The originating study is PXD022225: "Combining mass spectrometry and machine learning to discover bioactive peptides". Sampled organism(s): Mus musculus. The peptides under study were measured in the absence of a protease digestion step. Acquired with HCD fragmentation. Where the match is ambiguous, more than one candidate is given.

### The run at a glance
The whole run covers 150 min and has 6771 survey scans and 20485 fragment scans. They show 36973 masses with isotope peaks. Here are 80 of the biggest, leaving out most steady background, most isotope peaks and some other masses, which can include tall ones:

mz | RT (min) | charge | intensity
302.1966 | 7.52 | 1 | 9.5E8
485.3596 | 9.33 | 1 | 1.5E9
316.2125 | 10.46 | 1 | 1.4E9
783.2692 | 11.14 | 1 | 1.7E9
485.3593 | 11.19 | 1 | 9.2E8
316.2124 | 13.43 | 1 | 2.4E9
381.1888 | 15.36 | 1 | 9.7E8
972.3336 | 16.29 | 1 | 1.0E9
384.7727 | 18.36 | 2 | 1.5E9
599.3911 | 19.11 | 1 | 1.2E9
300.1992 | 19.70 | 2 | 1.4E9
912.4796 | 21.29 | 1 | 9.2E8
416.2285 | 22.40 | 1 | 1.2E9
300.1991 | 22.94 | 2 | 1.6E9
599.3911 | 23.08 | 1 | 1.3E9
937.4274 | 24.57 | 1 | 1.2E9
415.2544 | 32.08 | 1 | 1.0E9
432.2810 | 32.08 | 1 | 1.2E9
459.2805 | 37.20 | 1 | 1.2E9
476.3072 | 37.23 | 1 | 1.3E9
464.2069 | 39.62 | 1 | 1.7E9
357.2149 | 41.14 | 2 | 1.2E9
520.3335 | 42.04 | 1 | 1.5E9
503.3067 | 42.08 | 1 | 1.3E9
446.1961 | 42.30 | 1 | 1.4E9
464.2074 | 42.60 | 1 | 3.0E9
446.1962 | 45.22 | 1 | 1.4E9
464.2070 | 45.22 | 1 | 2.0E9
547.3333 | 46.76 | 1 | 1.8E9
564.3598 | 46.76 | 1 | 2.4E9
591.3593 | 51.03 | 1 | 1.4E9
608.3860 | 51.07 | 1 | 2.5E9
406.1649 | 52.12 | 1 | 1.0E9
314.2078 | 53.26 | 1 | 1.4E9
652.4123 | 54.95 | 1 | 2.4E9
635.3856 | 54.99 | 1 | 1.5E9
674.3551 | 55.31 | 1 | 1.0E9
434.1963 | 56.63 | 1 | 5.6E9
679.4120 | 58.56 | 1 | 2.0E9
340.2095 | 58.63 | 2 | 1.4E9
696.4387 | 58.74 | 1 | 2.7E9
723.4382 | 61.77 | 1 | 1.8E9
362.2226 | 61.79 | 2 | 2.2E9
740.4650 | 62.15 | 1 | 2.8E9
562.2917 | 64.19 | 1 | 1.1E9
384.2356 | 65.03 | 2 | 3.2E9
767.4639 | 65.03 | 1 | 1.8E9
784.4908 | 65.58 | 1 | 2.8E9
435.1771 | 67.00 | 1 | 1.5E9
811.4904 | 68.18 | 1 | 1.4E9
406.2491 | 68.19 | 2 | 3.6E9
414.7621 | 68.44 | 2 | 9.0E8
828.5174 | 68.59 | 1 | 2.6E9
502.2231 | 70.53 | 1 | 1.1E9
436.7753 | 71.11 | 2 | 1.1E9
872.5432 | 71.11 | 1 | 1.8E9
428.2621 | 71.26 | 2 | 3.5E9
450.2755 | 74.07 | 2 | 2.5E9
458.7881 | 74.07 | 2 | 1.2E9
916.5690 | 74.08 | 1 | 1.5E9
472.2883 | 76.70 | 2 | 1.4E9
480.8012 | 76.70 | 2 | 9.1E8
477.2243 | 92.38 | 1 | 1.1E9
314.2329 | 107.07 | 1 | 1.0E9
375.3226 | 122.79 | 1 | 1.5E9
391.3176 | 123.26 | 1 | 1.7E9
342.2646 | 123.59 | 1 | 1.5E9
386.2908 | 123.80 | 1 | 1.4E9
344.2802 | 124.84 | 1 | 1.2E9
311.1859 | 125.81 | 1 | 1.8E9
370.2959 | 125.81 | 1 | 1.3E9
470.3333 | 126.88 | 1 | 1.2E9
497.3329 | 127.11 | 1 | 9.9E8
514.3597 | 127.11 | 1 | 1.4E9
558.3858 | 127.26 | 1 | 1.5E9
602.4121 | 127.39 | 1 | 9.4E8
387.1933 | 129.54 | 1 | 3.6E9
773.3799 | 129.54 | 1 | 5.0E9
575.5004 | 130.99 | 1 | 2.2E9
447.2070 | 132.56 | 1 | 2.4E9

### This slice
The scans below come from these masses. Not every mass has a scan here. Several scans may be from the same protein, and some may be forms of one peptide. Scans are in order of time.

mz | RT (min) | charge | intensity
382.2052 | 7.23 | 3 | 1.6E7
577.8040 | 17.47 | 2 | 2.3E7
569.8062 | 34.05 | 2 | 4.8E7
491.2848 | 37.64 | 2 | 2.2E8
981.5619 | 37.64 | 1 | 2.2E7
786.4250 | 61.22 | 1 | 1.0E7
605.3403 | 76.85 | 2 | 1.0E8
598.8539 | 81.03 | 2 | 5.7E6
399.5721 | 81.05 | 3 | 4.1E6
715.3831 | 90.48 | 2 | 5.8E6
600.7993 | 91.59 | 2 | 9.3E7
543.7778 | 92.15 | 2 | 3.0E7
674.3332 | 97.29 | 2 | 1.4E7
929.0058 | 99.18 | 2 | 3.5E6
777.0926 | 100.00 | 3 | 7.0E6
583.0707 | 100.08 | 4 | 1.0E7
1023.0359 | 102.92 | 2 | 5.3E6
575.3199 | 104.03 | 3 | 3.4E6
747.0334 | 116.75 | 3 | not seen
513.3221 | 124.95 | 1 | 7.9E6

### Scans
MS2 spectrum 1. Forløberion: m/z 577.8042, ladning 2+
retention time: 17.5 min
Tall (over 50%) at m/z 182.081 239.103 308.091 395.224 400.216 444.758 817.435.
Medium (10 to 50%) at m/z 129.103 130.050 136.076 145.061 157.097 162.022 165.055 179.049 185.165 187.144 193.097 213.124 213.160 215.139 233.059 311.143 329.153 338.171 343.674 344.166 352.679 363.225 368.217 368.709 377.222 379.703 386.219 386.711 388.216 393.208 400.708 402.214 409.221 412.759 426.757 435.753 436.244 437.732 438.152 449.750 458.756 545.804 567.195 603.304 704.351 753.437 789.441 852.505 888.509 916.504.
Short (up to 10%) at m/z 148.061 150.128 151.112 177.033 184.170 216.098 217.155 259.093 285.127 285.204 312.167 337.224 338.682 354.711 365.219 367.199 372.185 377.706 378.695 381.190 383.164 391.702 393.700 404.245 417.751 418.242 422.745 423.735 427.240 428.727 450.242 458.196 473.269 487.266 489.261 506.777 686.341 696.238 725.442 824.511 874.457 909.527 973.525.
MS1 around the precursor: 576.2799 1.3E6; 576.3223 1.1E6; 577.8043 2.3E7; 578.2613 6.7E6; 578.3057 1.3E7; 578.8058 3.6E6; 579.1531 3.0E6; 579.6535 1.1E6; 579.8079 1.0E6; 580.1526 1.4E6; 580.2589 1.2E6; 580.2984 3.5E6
Call: RKGM[+15.9949]NTLVGY, secure, 99%
Annotation: y2 at 239.103, y1 at 182.081, b7 at 817.435, b7-H2O²⁺ at 400.216, b7²⁺ at 409.221, b7-NH3²⁺ at 400.708, immonium Y at 136.076, b8²⁺ at 458.756, b8 at 916.504, b6-H2O²⁺ at 343.674, y3 at 338.171, b8-H2O²⁺ at 449.750, b7-CH4SO at 753.437, b6-NH3²⁺ at 344.166, a7 at 789.441, b8-CH4SO at 852.505, p-CH4SO²⁺ at 545.804, b6²⁺ at 352.679, a8 at 888.509, b6 at 704.351, b5 at 603.304, b9 at 973.525, b8-NH3²⁺ at 450.242, b9²⁺ at 487.266, b4 at 489.261, b2 at 285.204, b9-CH4SO at 909.527, b6-H2O at 686.341

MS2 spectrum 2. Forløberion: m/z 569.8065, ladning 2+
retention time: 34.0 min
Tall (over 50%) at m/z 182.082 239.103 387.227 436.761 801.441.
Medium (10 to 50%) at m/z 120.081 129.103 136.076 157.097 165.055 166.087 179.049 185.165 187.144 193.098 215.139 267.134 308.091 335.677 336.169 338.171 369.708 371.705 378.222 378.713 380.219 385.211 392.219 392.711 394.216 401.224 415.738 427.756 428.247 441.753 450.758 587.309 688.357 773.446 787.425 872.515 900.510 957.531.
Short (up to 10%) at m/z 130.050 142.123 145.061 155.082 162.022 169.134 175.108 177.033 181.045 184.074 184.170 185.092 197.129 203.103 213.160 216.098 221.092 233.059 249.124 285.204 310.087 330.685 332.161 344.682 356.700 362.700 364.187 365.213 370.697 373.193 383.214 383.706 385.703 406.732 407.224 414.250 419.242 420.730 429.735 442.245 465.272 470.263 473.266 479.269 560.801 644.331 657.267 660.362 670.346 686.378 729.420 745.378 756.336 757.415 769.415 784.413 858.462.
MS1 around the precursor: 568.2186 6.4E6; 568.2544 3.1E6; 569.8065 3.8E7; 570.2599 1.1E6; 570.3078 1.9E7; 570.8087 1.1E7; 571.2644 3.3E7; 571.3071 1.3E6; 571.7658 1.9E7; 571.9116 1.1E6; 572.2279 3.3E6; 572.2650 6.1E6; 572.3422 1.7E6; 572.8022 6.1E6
Against scan 1, the neutral mass is about 16.00 Da lighter. The peaks in common include scan 1's b2, y1, y2 and y3. Shifted by that mass, divided by the ion's charge: scan 1's b4 to 473.266, b5 to 587.309, b6 to 688.357, b6²⁺ to 344.682, b7 to 801.441.
Call: RKGMNTLVGY, secure, 99%
Annotation: y2 at 239.103, y1 at 182.082, b7 at 801.441, b7-H2O²⁺ at 392.219, b8 at 900.510, b7-NH3²⁺ at 392.711, b7²⁺ at 401.224, immonium Y at 136.076, a7 at 773.446, a8 at 872.515, y3 at 338.171, b6-H2O²⁺ at 335.677, b6 at 688.357, b5 at 587.309, internal TL-CO at 187.144, b9 at 957.531, internal VG at 157.097, b8²⁺ at 450.758, internal LV-CO at 185.165, b8-H2O²⁺ at 441.753, b6-NH3²⁺ at 336.169, internal TL at 215.139, internal VG-CO at 129.103, b6-H2O at 670.346, b8-NH3²⁺ at 442.245, internal LV at 213.160, b6²⁺ at 344.682, a6 at 660.362, b4 at 473.266, b7-NH3 at 784.413, p-H2O²⁺ at 560.801, b9²⁺ at 479.269, internal NT at 216.098, b2 at 285.204, internal TL-H2O at 197.129, y2-H2O at 221.092, b9-H2O²⁺ at 470.263

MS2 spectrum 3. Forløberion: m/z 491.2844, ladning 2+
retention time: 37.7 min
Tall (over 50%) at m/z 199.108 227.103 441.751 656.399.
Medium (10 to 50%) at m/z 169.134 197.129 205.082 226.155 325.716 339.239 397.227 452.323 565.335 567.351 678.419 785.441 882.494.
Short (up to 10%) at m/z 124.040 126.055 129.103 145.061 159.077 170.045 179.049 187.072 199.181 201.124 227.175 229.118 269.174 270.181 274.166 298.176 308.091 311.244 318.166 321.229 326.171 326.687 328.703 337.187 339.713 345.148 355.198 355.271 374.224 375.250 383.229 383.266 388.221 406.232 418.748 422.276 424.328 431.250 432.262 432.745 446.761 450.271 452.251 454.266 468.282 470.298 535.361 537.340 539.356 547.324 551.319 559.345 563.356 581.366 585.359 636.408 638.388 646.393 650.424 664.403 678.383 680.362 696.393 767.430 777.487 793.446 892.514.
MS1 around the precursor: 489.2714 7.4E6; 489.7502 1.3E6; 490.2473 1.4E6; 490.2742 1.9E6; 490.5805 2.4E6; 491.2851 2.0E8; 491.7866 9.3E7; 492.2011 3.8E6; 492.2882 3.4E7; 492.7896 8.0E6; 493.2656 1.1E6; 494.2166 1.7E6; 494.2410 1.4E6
Call: VPEPKIIDA, secure, 99%
Annotation: y8²⁺ at 441.751, y6 at 656.399, internal PE at 227.103, internal PE-CO at 199.108, y2 at 205.082, internal PK at 226.155, a2 at 169.134, b2 at 197.129, internal PKI at 339.239, internal PKIID at 567.351, internal PKII at 452.323, internal PEPKII at 678.419, y8 at 882.494, y7 at 785.441, internal PEPKI at 565.335, b3 at 326.171, y2-H2O at 187.072, y7-H2O at 767.430, internal ID at 229.118, y8-H2O²⁺ at 432.745, b7 at 777.487, internal EPKI at 468.282, b6 at 664.403, y6²⁺ at 328.703, y5 at 559.345, internal PEPK at 452.251, internal II at 227.175, y3 at 318.166, y6-H2O at 638.388, internal II-CO at 199.181, b8²⁺ at 446.761, b6-H2O at 646.393, y4 at 431.250, b8 at 892.514, internal EPK-H2O at 337.187, b5 at 551.319, a3 at 298.176, internal KII at 355.271, internal ID-CO at 201.124, internal EPK at 355.198, internal KIID at 470.298, a6 at 636.408

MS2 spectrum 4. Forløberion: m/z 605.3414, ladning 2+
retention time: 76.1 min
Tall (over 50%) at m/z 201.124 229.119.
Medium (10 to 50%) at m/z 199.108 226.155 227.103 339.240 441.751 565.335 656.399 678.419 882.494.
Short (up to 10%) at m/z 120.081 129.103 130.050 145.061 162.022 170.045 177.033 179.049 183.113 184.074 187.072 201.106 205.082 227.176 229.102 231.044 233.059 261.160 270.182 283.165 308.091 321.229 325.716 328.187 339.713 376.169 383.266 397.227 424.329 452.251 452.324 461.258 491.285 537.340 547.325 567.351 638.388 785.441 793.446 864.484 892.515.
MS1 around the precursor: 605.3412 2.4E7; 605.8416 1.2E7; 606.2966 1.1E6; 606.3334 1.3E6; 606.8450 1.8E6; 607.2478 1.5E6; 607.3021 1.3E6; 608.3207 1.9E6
Relative to scan 3, this peptide measures about 228.11 Da heavier. Shared peaks include scan 3's y2, y6, y7, y8 and y8²⁺. Shifted by that mass: scan 3's b6 to 892.515 (b8 here).
Call: DLVPEPKIIDA, secure, 99%
Annotation: b2 at 229.119, a2 at 201.124, y6 at 656.399, internal PK at 226.155, y8 at 882.494, y8²⁺ at 441.751, internal PE at 227.103, internal PE-CO at 199.108, internal PEPKI at 565.335, internal PEPKII at 678.419, internal PKI at 339.240, y2 at 205.082, internal PKII at 452.324, b3 at 328.187, internal PKIID at 567.351, internal PEPK at 452.251, y2-H2O at 187.072, y7 at 785.441, y6-H2O at 638.388, internal II at 227.176, b8 at 892.515, y9²⁺ at 491.285, y8-H2O at 864.484

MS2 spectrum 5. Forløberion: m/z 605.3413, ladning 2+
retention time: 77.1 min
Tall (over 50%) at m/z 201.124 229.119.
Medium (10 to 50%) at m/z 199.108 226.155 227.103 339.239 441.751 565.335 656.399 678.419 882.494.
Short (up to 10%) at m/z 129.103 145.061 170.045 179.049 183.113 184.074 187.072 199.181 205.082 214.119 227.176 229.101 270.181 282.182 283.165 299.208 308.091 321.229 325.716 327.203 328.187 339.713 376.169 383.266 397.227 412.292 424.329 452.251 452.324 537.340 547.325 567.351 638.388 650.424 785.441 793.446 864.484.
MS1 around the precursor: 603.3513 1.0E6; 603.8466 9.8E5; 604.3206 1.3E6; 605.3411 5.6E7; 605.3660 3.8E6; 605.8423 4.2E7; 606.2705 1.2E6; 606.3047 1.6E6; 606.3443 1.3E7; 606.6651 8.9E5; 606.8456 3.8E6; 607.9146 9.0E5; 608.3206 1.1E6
The same precursor as scan 4. The peaks in common include that scan's b2, b3, y2, y6, y7, y8 and y8²⁺.
Call: DLVPEPKIIDA, secure, 99%
Annotation: b2 at 229.119, a2 at 201.124, y6 at 656.399, internal PK at 226.155, y8 at 882.494, y8²⁺ at 441.751, internal PE at 227.103, internal PEPKI at 565.335, internal PE-CO at 199.108, internal PEPKII at 678.419, internal PKI at 339.239, internal PKII at 452.324, b3 at 328.187, y2 at 205.082, internal PKIID at 567.351, internal PEPK at 452.251, internal II at 227.176, y2-H2O at 187.072, y7 at 785.441, y6-H2O at 638.388, internal II-CO at 199.181, y8-H2O at 864.484

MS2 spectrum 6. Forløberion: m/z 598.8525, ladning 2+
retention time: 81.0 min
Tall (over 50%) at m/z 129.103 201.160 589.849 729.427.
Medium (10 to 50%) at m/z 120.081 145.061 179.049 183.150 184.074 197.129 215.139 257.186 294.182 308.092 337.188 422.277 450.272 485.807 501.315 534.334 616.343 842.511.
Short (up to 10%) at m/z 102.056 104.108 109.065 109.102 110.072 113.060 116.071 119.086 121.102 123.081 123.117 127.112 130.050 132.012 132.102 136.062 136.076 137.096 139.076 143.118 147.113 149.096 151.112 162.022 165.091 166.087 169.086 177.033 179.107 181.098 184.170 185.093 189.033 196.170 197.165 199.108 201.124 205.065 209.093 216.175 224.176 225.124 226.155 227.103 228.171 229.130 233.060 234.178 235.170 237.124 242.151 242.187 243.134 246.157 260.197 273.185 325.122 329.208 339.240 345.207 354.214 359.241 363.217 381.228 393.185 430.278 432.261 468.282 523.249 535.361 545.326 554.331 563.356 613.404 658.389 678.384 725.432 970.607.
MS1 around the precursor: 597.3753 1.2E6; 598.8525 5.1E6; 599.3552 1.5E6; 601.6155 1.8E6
Call: EPKIIDAALRA, secure, 99%
Annotation: p-H2O²⁺ at 589.849, y7 at 729.427, y6 at 616.343, y5 at 501.315, b4-H2O at 450.272, y8 at 842.511, y9²⁺ at 485.807, b3-H2O at 337.188, y10²⁺ at 534.334, b2-H2O at 209.093, y4 at 430.278, b5-H2O at 563.356, b10²⁺ at 554.331, y9 at 970.607, a1 at 102.056, a2 at 199.108, b10-H2O²⁺ at 545.326, b6-H2O at 678.384, y3 at 359.241, y2 at 246.157, internal PKI at 339.240, b2 at 227.103, b4 at 468.282, y2-NH3 at 229.130

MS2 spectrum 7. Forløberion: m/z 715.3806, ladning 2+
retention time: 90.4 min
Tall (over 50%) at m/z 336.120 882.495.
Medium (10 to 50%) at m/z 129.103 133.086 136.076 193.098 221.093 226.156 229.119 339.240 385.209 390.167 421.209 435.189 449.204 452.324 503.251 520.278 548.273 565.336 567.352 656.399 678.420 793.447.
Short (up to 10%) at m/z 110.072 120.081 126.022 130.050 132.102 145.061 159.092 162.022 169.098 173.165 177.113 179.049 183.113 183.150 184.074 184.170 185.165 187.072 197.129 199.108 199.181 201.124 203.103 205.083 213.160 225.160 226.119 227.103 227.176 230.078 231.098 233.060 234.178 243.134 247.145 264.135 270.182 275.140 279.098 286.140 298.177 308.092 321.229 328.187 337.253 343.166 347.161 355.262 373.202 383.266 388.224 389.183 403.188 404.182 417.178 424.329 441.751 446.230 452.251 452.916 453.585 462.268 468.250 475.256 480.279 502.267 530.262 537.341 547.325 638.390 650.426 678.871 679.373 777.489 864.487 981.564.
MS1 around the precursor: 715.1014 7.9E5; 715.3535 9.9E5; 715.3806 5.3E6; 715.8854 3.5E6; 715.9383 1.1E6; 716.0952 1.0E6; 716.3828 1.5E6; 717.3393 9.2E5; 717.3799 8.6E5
Relative to scan 4, this peptide measures about 220.08 Da heavier. Recurring here: scan 4's y2, y6, y8 and y8²⁺. Moved by the same mass: that scan's b2 to 449.204 (b4 here), b3 to 548.273 (b5 here).
Call: GYDLVPEPKIIDA, secure, 99%
Annotation: b3 at 336.120, y8 at 882.495, y6 at 656.399, b4 at 449.204, internal PEPKI at 565.336, a4 at 421.209, internal PEPKII at 678.420, a2 at 193.098, b2 at 221.093, internal PKI at 339.240, a5 at 520.278, immonium Y at 136.076, internal PKII at 452.324, b5 at 548.273, internal PKIID at 567.352, internal PEPK at 452.251, y2 at 205.083, y9 at 981.564, internal DLV at 328.187, y2-H2O at 187.072, y8²⁺ at 441.751, y8-H2O at 864.487, b5-H2O at 530.262, y6-H2O at 638.390

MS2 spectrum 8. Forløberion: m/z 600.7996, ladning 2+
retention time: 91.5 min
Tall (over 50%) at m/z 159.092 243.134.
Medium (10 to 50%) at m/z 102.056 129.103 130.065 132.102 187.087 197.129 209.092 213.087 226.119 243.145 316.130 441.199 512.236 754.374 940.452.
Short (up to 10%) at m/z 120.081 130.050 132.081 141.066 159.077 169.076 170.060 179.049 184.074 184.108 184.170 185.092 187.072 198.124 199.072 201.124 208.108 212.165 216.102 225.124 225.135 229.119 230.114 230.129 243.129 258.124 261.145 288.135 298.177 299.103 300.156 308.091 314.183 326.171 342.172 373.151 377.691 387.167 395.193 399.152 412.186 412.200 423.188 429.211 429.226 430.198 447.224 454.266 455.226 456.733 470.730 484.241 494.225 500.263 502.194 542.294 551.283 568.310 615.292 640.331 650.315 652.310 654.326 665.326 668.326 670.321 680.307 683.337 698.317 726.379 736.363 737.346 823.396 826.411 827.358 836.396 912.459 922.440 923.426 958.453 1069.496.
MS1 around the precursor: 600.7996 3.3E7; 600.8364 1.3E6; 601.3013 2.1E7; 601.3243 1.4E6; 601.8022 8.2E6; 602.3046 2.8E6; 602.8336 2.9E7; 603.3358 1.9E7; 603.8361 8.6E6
Call: NKPDIDAWEL, secure, 99%
Annotation: immonium W at 159.092, y2-H2O at 243.134, b7 at 754.374, y1 at 132.102, b2-NH3 at 226.119, internal PDID at 441.199, internal PDIDA at 512.236, immonium E at 102.056, b8 at 940.452, b2 at 243.145, internal WE at 316.130, internal PD at 213.087, internal PDIDAW at 698.317, internal PDI at 326.171, y2 at 261.145, b6 at 683.337, internal AW at 258.124, b9 at 1069.496, b5 at 568.310, b2-H2O at 225.135, y3-H2O at 429.211, internal DAW at 373.151, b7-NH3 at 737.346, b6²⁺ at 342.172, internal WE-CO at 288.135, internal DAWE at 502.194, internal AW-CO at 230.129, b4 at 455.226, b6-H2O at 665.326, b8-NH3 at 923.426, b5-NH3 at 551.283, b7-H2O at 736.363, y3 at 447.224, internal DA at 187.072, b8²⁺ at 470.730, a8 at 912.459, internal AWE at 387.167, a7 at 726.379, y8 at 958.453, b8-H2O at 922.440, internal DI at 229.119, internal DI-CO at 201.124, b7²⁺ at 377.691, internal IDA at 300.156, internal KPDI at 454.266, internal PD-CO at 185.092, internal DA-CO at 159.077

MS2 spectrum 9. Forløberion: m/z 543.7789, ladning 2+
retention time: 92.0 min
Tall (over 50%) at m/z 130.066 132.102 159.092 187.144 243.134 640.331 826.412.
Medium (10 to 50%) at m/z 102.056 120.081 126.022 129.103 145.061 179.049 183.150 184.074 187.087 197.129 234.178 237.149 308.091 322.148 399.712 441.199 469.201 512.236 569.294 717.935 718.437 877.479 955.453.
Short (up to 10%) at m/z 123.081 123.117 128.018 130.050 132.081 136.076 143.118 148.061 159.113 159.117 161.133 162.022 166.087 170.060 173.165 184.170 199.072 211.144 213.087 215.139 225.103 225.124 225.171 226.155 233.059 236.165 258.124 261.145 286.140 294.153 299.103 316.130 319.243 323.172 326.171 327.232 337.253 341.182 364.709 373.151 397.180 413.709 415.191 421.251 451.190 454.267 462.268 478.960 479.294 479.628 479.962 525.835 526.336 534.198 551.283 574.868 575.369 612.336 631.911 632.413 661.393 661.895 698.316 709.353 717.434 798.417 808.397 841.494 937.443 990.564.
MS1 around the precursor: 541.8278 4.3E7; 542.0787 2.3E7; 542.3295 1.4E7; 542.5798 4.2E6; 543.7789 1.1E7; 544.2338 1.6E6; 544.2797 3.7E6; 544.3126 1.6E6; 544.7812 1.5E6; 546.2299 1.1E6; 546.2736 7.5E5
Relative to scan 8, this peptide measures about 114.04 Da lighter. Recurring here: scan 8's y1 and y2. Shifted by that mass: scan 8's b4 to 341.182 (b3 here), b5 to 454.267 (b4 here), b6 to 569.294 (b5 here), b7 to 640.331 (b6 here), b8 to 826.412 (b7 here).
Call: KPDIDAWEL, secure, 99%
Annotation: y1 at 132.102, y2-H2O at 243.134, immonium W at 159.092, b6 at 640.331, b7 at 826.412, immonium E at 102.056, b8 at 955.453, b5 at 569.294, internal PDID at 441.199, internal PDIDA at 512.236, b2 at 226.155, b4 at 454.267, a7 at 798.417, y2 at 261.145, internal PDI at 326.171, b7²⁺ at 413.709, b3-H2O at 323.172, b3 at 341.182, a6 at 612.336, internal DAW at 373.151, b5-H2O at 551.283, internal PDIDAW at 698.316, b7-H2O at 808.397, b8-H2O at 937.443

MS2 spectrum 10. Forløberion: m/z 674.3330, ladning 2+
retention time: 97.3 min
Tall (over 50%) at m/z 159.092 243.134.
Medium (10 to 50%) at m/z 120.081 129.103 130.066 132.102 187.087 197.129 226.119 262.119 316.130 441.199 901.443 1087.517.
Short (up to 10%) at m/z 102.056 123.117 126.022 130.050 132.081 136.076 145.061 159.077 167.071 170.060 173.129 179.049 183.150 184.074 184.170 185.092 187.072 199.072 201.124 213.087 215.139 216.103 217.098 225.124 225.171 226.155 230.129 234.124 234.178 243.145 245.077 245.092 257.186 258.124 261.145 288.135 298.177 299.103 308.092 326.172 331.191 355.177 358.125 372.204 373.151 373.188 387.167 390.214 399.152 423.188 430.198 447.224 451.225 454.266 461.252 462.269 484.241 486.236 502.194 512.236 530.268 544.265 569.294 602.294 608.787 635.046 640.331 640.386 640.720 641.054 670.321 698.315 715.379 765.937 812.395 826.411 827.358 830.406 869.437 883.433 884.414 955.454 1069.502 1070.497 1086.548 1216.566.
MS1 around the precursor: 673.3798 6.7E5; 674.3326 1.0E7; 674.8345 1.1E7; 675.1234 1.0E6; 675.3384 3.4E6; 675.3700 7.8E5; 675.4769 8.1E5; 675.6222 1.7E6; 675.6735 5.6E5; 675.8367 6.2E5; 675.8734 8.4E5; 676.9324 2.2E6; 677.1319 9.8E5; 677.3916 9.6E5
Against scan 8, the neutral mass is about 147.07 Da heavier. Recurring here: scan 8's y1, y2 and y3. Moved by the same mass: that scan's b2 to 390.214 (b3 here), b4 to 602.294 (b5 here), b5 to 715.379 (b6 here), b6 to 830.406 (b7 here), b7 to 901.443 (b8 here).
Call: FNKPDIDAWEL, secure, 99%
Annotation: immonium W at 159.092, y2-H2O at 243.134, immonium F at 120.081, b8 at 901.443, y1 at 132.102, internal WE at 316.130, b2 at 262.119, internal PDID at 441.199, b9 at 1087.517, immonium E at 102.056, internal PD at 213.087, internal AW at 258.124, internal PDIDA at 512.236, y2 at 261.145, internal PDIDAW at 698.315, b7 at 830.406, internal PDI at 326.172, b6 at 715.379, internal DAW at 373.151, b2-NH3 at 245.092, b3-NH3 at 373.188, b3 at 390.214, internal WE-CO at 288.135, internal NK at 243.145, b8-NH3 at 884.414, internal AW-CO at 230.129, b5 at 602.294, b9²⁺ at 544.265, b10 at 1216.566, y3 at 447.224, b10²⁺ at 608.787, internal DA at 187.072, internal DAWE at 502.194, internal IDAW at 486.236, b8²⁺ at 451.225, b9-NH3 at 1070.497, y9 at 1086.548, a2 at 234.124, b3-H2O at 372.204, b9-H2O at 1069.502, internal DA-CO at 159.077, internal KPDI at 454.266, b8-H2O at 883.433, internal AWE at 387.167, b7-H2O at 812.395, internal KP at 226.155, internal PD-CO at 185.092

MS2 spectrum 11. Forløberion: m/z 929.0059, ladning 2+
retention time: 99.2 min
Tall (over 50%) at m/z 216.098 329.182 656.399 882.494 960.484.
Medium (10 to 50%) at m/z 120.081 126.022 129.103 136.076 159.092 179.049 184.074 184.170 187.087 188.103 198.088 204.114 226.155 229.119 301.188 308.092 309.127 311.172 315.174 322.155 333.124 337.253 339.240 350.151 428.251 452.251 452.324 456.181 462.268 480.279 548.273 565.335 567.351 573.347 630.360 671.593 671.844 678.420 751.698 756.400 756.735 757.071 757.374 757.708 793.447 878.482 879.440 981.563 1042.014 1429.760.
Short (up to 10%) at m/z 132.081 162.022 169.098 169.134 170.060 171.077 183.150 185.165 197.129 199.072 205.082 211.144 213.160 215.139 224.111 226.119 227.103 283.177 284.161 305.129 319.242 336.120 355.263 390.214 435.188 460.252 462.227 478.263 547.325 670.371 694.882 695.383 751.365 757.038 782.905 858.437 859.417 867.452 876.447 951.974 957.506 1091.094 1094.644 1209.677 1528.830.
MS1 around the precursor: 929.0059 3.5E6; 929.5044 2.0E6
Relative to scan 7, this peptide measures about 427.25 Da heavier. Shared peaks include scan 7's y2, y6, y8 and y9. Moved by the same mass: scan 7's b4 to 876.447 (b8 here).
Call: NTLVGYDLVPEPKIIDA, secure, 99%
Annotation: y8 at 882.494, b2 at 216.098, y6 at 656.399, b3 at 329.182, b3-H2O at 311.172, y14-NH3²⁺ at 756.400, internal PEPKII at 678.420, a3 at 301.188, internal PEPKI at 565.335, y13 at 1429.760, b4 at 428.251, b2-H2O at 198.088, internal PKI at 339.240, internal PKII at 452.324, immonium Y at 136.076, y9 at 981.563, a2 at 188.103, internal PEPK at 452.251, internal PKIID at 567.351, y11 at 1209.677, y14 at 1528.830, internal VGYD at 435.188, b9-H2O at 957.506, b8-H2O at 858.437, b2-NH3 at 199.072, b8 at 876.447, b8-NH3 at 859.417, y2 at 205.082, internal GYD at 336.120, y10 at 1094.644

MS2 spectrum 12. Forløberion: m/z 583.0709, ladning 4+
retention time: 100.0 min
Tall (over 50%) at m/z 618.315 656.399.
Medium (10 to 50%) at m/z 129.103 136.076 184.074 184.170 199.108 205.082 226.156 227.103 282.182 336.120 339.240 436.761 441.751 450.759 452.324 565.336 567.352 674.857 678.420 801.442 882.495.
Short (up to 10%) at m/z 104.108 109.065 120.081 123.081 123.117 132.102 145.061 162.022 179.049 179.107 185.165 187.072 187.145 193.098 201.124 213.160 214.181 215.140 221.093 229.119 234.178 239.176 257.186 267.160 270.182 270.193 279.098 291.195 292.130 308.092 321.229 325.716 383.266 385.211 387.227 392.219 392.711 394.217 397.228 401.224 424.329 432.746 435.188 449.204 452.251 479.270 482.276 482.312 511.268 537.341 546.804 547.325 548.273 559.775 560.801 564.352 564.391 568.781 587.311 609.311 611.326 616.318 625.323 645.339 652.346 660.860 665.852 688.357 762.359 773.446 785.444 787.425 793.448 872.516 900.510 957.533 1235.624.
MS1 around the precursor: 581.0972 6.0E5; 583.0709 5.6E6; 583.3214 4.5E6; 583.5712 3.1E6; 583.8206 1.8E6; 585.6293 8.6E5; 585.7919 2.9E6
Relative to scan 11, the neutral mass is about 472.26 Da heavier. Shared peaks include scan 11's y2, y6 and y8. Moved by the same mass: scan 11's b2 to 688.357 (b6 here), b3 to 801.442 (b7 here), b4 to 900.510 (b8 here).
Call: RKGMNTLVGYDLVPEPKIIDA, secure, 99%
Annotation: b11²⁺ at 618.315, y6 at 656.399, y8²⁺ at 441.751, y8 at 882.495, internal PK at 226.156, internal PE at 227.103, internal PE-CO at 199.108, immonium Y at 136.076, internal PEPKI at 565.336, internal PKI at 339.240, b8²⁺ at 450.759, internal GYD at 336.120, internal PEPKII at 678.420, b12²⁺ at 674.857, b7 at 801.442, internal PKIID at 567.352, internal PKII at 452.324, y2 at 205.082, b11 at 1235.624, internal GY-CO at 193.098, b8 at 900.510, internal VGYD at 435.188, internal GY at 221.093, b9²⁺ at 479.270, b10²⁺ at 560.801, b7²⁺ at 401.224, internal DL-CO at 201.124, internal PEPK at 452.251, b7-H2O²⁺ at 392.219, internal DL at 229.119, internal YD at 279.098, b11-H2O²⁺ at 609.311, internal LV-CO at 185.165, internal LVG at 270.182, b12-H2O²⁺ at 665.852, y2-H2O at 187.072, b6 at 688.357, b5 at 587.311, b7-NH3²⁺ at 392.711, a7 at 773.446, y7 at 785.444, internal TL at 215.140, internal GYDL at 449.204, y9-H2O²⁺ at 482.276, internal TL-CO at 187.145, internal LV at 213.160, a8 at 872.516, b9 at 957.533, y8-H2O²⁺ at 432.746

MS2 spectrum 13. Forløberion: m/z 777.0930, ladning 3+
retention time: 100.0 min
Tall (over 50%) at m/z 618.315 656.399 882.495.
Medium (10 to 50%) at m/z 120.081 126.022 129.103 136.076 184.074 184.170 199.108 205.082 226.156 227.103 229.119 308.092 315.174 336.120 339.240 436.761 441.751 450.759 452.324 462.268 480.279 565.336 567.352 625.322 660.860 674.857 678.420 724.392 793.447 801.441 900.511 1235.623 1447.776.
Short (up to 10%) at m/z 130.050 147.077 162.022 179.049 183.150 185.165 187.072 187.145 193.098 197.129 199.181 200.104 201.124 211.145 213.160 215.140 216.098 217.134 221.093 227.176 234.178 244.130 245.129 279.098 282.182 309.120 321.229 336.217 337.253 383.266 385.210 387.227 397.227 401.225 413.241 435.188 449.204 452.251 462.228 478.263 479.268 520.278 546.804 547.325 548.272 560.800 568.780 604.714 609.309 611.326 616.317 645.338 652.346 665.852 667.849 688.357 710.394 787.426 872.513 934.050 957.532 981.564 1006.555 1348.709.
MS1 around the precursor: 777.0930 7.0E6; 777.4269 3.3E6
The same neutral mass as scan 12, in a different charge state and at about the same time. Shared peaks include scan 12's b10²⁺, b11, b11²⁺, b12²⁺, y2, y6, y8 and y8²⁺.
Call: RKGMNTLVGYDLVPEPKIIDA, secure, 99%
Annotation: y8 at 882.495, y6 at 656.399, b11²⁺ at 618.315, y8²⁺ at 441.751, internal PK at 226.156, b12²⁺ at 674.857, internal PEPKI at 565.336, internal PEPKII at 678.420, immonium Y at 136.076, internal PE at 227.103, b8 at 900.511, internal GYD at 336.120, internal PKI at 339.240, b8²⁺ at 450.759, y2 at 205.082, b7 at 801.441, b11 at 1235.623, internal PKIID at 567.352, internal PE-CO at 199.108, b13 at 1447.776, b13²⁺ at 724.392, internal DL at 229.119, internal PKII at 452.324, internal PEPK at 452.251, y9 at 981.564, internal GYDL at 449.204, internal DL-CO at 201.124, b12-H2O²⁺ at 665.852, internal GY-CO at 193.098, internal VGYD at 435.188, b12 at 1348.709, internal GY at 221.093, b11-H2O²⁺ at 609.309, b9 at 957.532, b10²⁺ at 560.800, internal TL at 215.140, internal LV-CO at 185.165, internal TL-CO at 187.145, b6 at 688.357, internal NT at 216.098, y2-H2O at 187.072, b9²⁺ at 479.268, internal II-CO at 199.181, a8 at 872.513, b18²⁺ at 1006.555, y4-H2O at 413.241, b7²⁺ at 401.225, internal YD at 279.098, internal II at 227.176, internal VP at 197.129, internal LV at 213.160

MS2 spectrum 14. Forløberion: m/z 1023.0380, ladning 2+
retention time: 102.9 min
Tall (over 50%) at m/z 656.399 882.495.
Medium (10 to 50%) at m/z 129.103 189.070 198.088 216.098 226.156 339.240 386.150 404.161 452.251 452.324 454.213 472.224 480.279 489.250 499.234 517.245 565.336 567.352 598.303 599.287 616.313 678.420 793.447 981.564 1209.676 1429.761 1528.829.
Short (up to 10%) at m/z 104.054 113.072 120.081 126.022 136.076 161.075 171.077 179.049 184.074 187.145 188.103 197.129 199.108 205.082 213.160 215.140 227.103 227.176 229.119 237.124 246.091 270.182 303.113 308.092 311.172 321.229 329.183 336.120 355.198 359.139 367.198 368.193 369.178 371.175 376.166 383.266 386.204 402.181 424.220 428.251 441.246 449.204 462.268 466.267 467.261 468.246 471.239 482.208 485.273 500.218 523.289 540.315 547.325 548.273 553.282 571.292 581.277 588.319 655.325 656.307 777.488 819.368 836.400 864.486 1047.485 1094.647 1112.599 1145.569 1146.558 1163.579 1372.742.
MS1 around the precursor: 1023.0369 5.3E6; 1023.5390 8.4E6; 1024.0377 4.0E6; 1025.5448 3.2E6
Compared with scan 11, the neutral mass is about 188.06 Da heavier. Recurring here: scan 11's y2, y6, y8, y9, y10, y11, y13 and y14. Shifted by that mass: scan 11's b2 to 404.161 (b4 here), b3 to 517.245 (b5 here), b4 to 616.313 (b6 here).
Call: GMNTLVGYDLVPEPKIIDA, secure, 99%
Annotation: y8 at 882.495, y6 at 656.399, internal PK at 226.156, b5-H2O at 499.234, y13 at 1429.761, internal PEPKII at 678.420, internal PEPKI at 565.336, b4 at 404.161, b4-H2O at 386.150, b6-H2O at 598.303, internal PKI at 339.240, b5 at 517.245, internal NT at 216.098, internal PKII at 452.324, b6-NH3 at 599.287, y14 at 1528.829, y9 at 981.564, internal PKIID at 567.352, a5 at 489.250, internal PEPK at 452.251, b6 at 616.313, internal NT-H2O at 198.088, y11 at 1209.676, b2 at 189.070, b3 at 303.113, internal TL at 215.140, internal NTL at 329.183, internal PE at 227.103, b5-NH3 at 500.218, y10 at 1094.647, internal DL at 229.119, a2 at 161.075, internal NTL-H2O at 311.172, y12 at 1372.742, immonium Y at 136.076, internal GYD at 336.120, y8-H2O at 864.486, b11-H2O at 1145.569, internal LVG at 270.182, internal GYDL at 449.204, b7-H2O at 655.325, internal VP at 197.129, b11-NH3 at 1146.558, b7-NH3 at 656.307, b10-NH3 at 1047.485, b11 at 1163.579, immonium M at 104.054, internal PE-CO at 199.108, internal MN at 246.091, internal TL-CO at 187.145, a6 at 588.319, internal NTLV at 428.251, b8 at 836.400, internal LV at 213.160, internal II at 227.176, internal EPK at 355.198, internal NT-CO at 188.103, b8-NH3 at 819.368, y2 at 205.082, a4 at 376.166

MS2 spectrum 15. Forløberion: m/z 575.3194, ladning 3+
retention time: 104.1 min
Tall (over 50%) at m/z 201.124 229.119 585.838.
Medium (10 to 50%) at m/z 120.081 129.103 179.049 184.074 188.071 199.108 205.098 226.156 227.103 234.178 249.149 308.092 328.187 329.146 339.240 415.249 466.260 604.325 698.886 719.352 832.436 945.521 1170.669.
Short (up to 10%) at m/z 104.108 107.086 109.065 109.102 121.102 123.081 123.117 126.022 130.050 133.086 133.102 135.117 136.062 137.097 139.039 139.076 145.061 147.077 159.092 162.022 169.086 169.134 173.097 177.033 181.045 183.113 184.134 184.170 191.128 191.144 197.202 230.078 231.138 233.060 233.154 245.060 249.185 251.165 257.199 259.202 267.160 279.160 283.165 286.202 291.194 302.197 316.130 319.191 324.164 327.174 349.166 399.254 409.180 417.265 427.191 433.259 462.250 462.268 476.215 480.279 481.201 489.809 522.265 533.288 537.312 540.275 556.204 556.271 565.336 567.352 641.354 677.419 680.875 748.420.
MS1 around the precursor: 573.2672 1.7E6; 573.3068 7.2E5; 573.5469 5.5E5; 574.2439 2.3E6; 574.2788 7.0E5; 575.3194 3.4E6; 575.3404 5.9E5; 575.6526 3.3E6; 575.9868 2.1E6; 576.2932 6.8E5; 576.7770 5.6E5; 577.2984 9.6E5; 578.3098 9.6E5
Compared with scan 4, this peptide measures about 514.27 Da heavier. The peaks in common include that scan's b2 and b3. Shifted by that mass, divided by the ion's charge: scan 4's y2 to 719.352 (y7 here), y6 to 1170.669 (y11 here), y8²⁺ to 698.886 (y13²⁺ here), y9²⁺ to 748.420 (y14²⁺ here).
Call: DLVPEPKIIDAALRAC, secure, 99%
Annotation: b2 at 229.119, a2 at 201.124, y11²⁺ at 585.838, y13²⁺ at 698.886, y8 at 832.436, y6 at 604.325, y9 at 945.521, y7 at 719.352, y11 at 1170.669, internal PKI at 339.240, y13³⁺ at 466.260, b3 at 328.187, y12-H2O²⁺ at 641.354, y5 at 533.288, y10²⁺ at 537.312, y4 at 462.250, internal PEPKI at 565.336, y14²⁺ at 748.420, internal PKIID at 567.352, y3 at 349.166

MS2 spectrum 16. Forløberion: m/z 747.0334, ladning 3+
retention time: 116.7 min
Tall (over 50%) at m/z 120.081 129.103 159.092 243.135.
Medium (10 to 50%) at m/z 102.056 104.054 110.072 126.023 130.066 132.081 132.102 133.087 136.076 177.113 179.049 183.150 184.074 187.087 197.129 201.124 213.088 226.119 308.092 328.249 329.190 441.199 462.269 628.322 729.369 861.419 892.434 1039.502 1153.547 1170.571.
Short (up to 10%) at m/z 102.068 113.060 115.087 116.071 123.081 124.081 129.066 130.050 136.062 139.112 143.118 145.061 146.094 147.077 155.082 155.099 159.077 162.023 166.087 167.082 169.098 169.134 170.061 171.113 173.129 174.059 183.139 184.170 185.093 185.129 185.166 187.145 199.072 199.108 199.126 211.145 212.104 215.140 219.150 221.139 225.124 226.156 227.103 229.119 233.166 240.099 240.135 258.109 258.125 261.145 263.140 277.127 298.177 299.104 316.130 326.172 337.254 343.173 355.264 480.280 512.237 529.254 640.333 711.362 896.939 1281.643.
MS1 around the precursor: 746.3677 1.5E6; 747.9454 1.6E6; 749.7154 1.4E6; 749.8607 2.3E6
Compared with scan 10, the neutral mass is about 891.43 Da heavier. Shared peaks include that scan's y1 and y2. Shifted by that mass, divided by the ion's charge: that scan's b2 to 1153.547 (b9 here), b3 to 1281.643 (b10 here), b8²⁺ to 896.939 (b15²⁺ here).
Call: DARWVTYFNKPDIDAWEL, secure, 99%
Annotation: immonium W at 159.092, immonium F at 120.081, y2-H2O at 243.135, y1 at 132.102, immonium Y at 136.076, b5 at 628.322, b7 at 892.434, immonium E at 102.056, b6 at 729.369, internal PDID at 441.199, b9 at 1153.547, b8 at 1039.502, b14²⁺ at 861.419, y2 at 261.145, b15²⁺ at 896.939, internal PDI at 326.172, b3 at 343.173, internal PDIDA at 512.237, b10 at 1281.643, b6-H2O at 711.362, a2 at 159.077, b4 at 529.254

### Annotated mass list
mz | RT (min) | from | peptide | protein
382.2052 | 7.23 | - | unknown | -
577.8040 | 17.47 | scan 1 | RKGM[+15.9949]NTLVGY | Cox5a
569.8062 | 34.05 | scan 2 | RKGMNTLVGY | Cox5a
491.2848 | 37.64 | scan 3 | VPEPKIIDA | Cox5a
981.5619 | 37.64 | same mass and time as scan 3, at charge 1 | VPEPKIIDA | Cox5a
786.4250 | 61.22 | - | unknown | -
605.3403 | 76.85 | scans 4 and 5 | DLVPEPKIIDA | Cox5a
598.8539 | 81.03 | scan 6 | EPKIIDAALRA | Cox5a
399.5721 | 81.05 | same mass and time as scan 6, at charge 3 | EPKIIDAALRA | Cox5a
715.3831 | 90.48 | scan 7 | GYDLVPEPKIIDA | Cox5a
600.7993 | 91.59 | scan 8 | NKPDIDAWEL | Cox5a
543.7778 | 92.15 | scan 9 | KPDIDAWEL | Cox5a
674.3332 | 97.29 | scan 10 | FNKPDIDAWEL | Cox5a
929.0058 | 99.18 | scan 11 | NTLVGYDLVPEPKIIDA | Cox5a
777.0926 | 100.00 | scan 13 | RKGMNTLVGYDLVPEPKIIDA | Cox5a
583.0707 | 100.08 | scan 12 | RKGMNTLVGYDLVPEPKIIDA | Cox5a
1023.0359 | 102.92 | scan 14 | GMNTLVGYDLVPEPKIIDA | Cox5a
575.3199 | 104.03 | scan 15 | DLVPEPKIIDAALRAC | Cox5a
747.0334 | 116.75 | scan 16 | DARWVTYFNKPDIDAWEL | Cox5a
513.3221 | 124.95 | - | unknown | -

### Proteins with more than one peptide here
- Scans 1, 2, 3, 4, 5, 6, 7, 8, 9, 10, 11, 12, 13, 14, 15 and 16: 13 peptides of Cytochrome c oxidase subunit 5A, mitochondrial (Cox5a, P12787). These scans cover residues 49-92 of its 146 residues.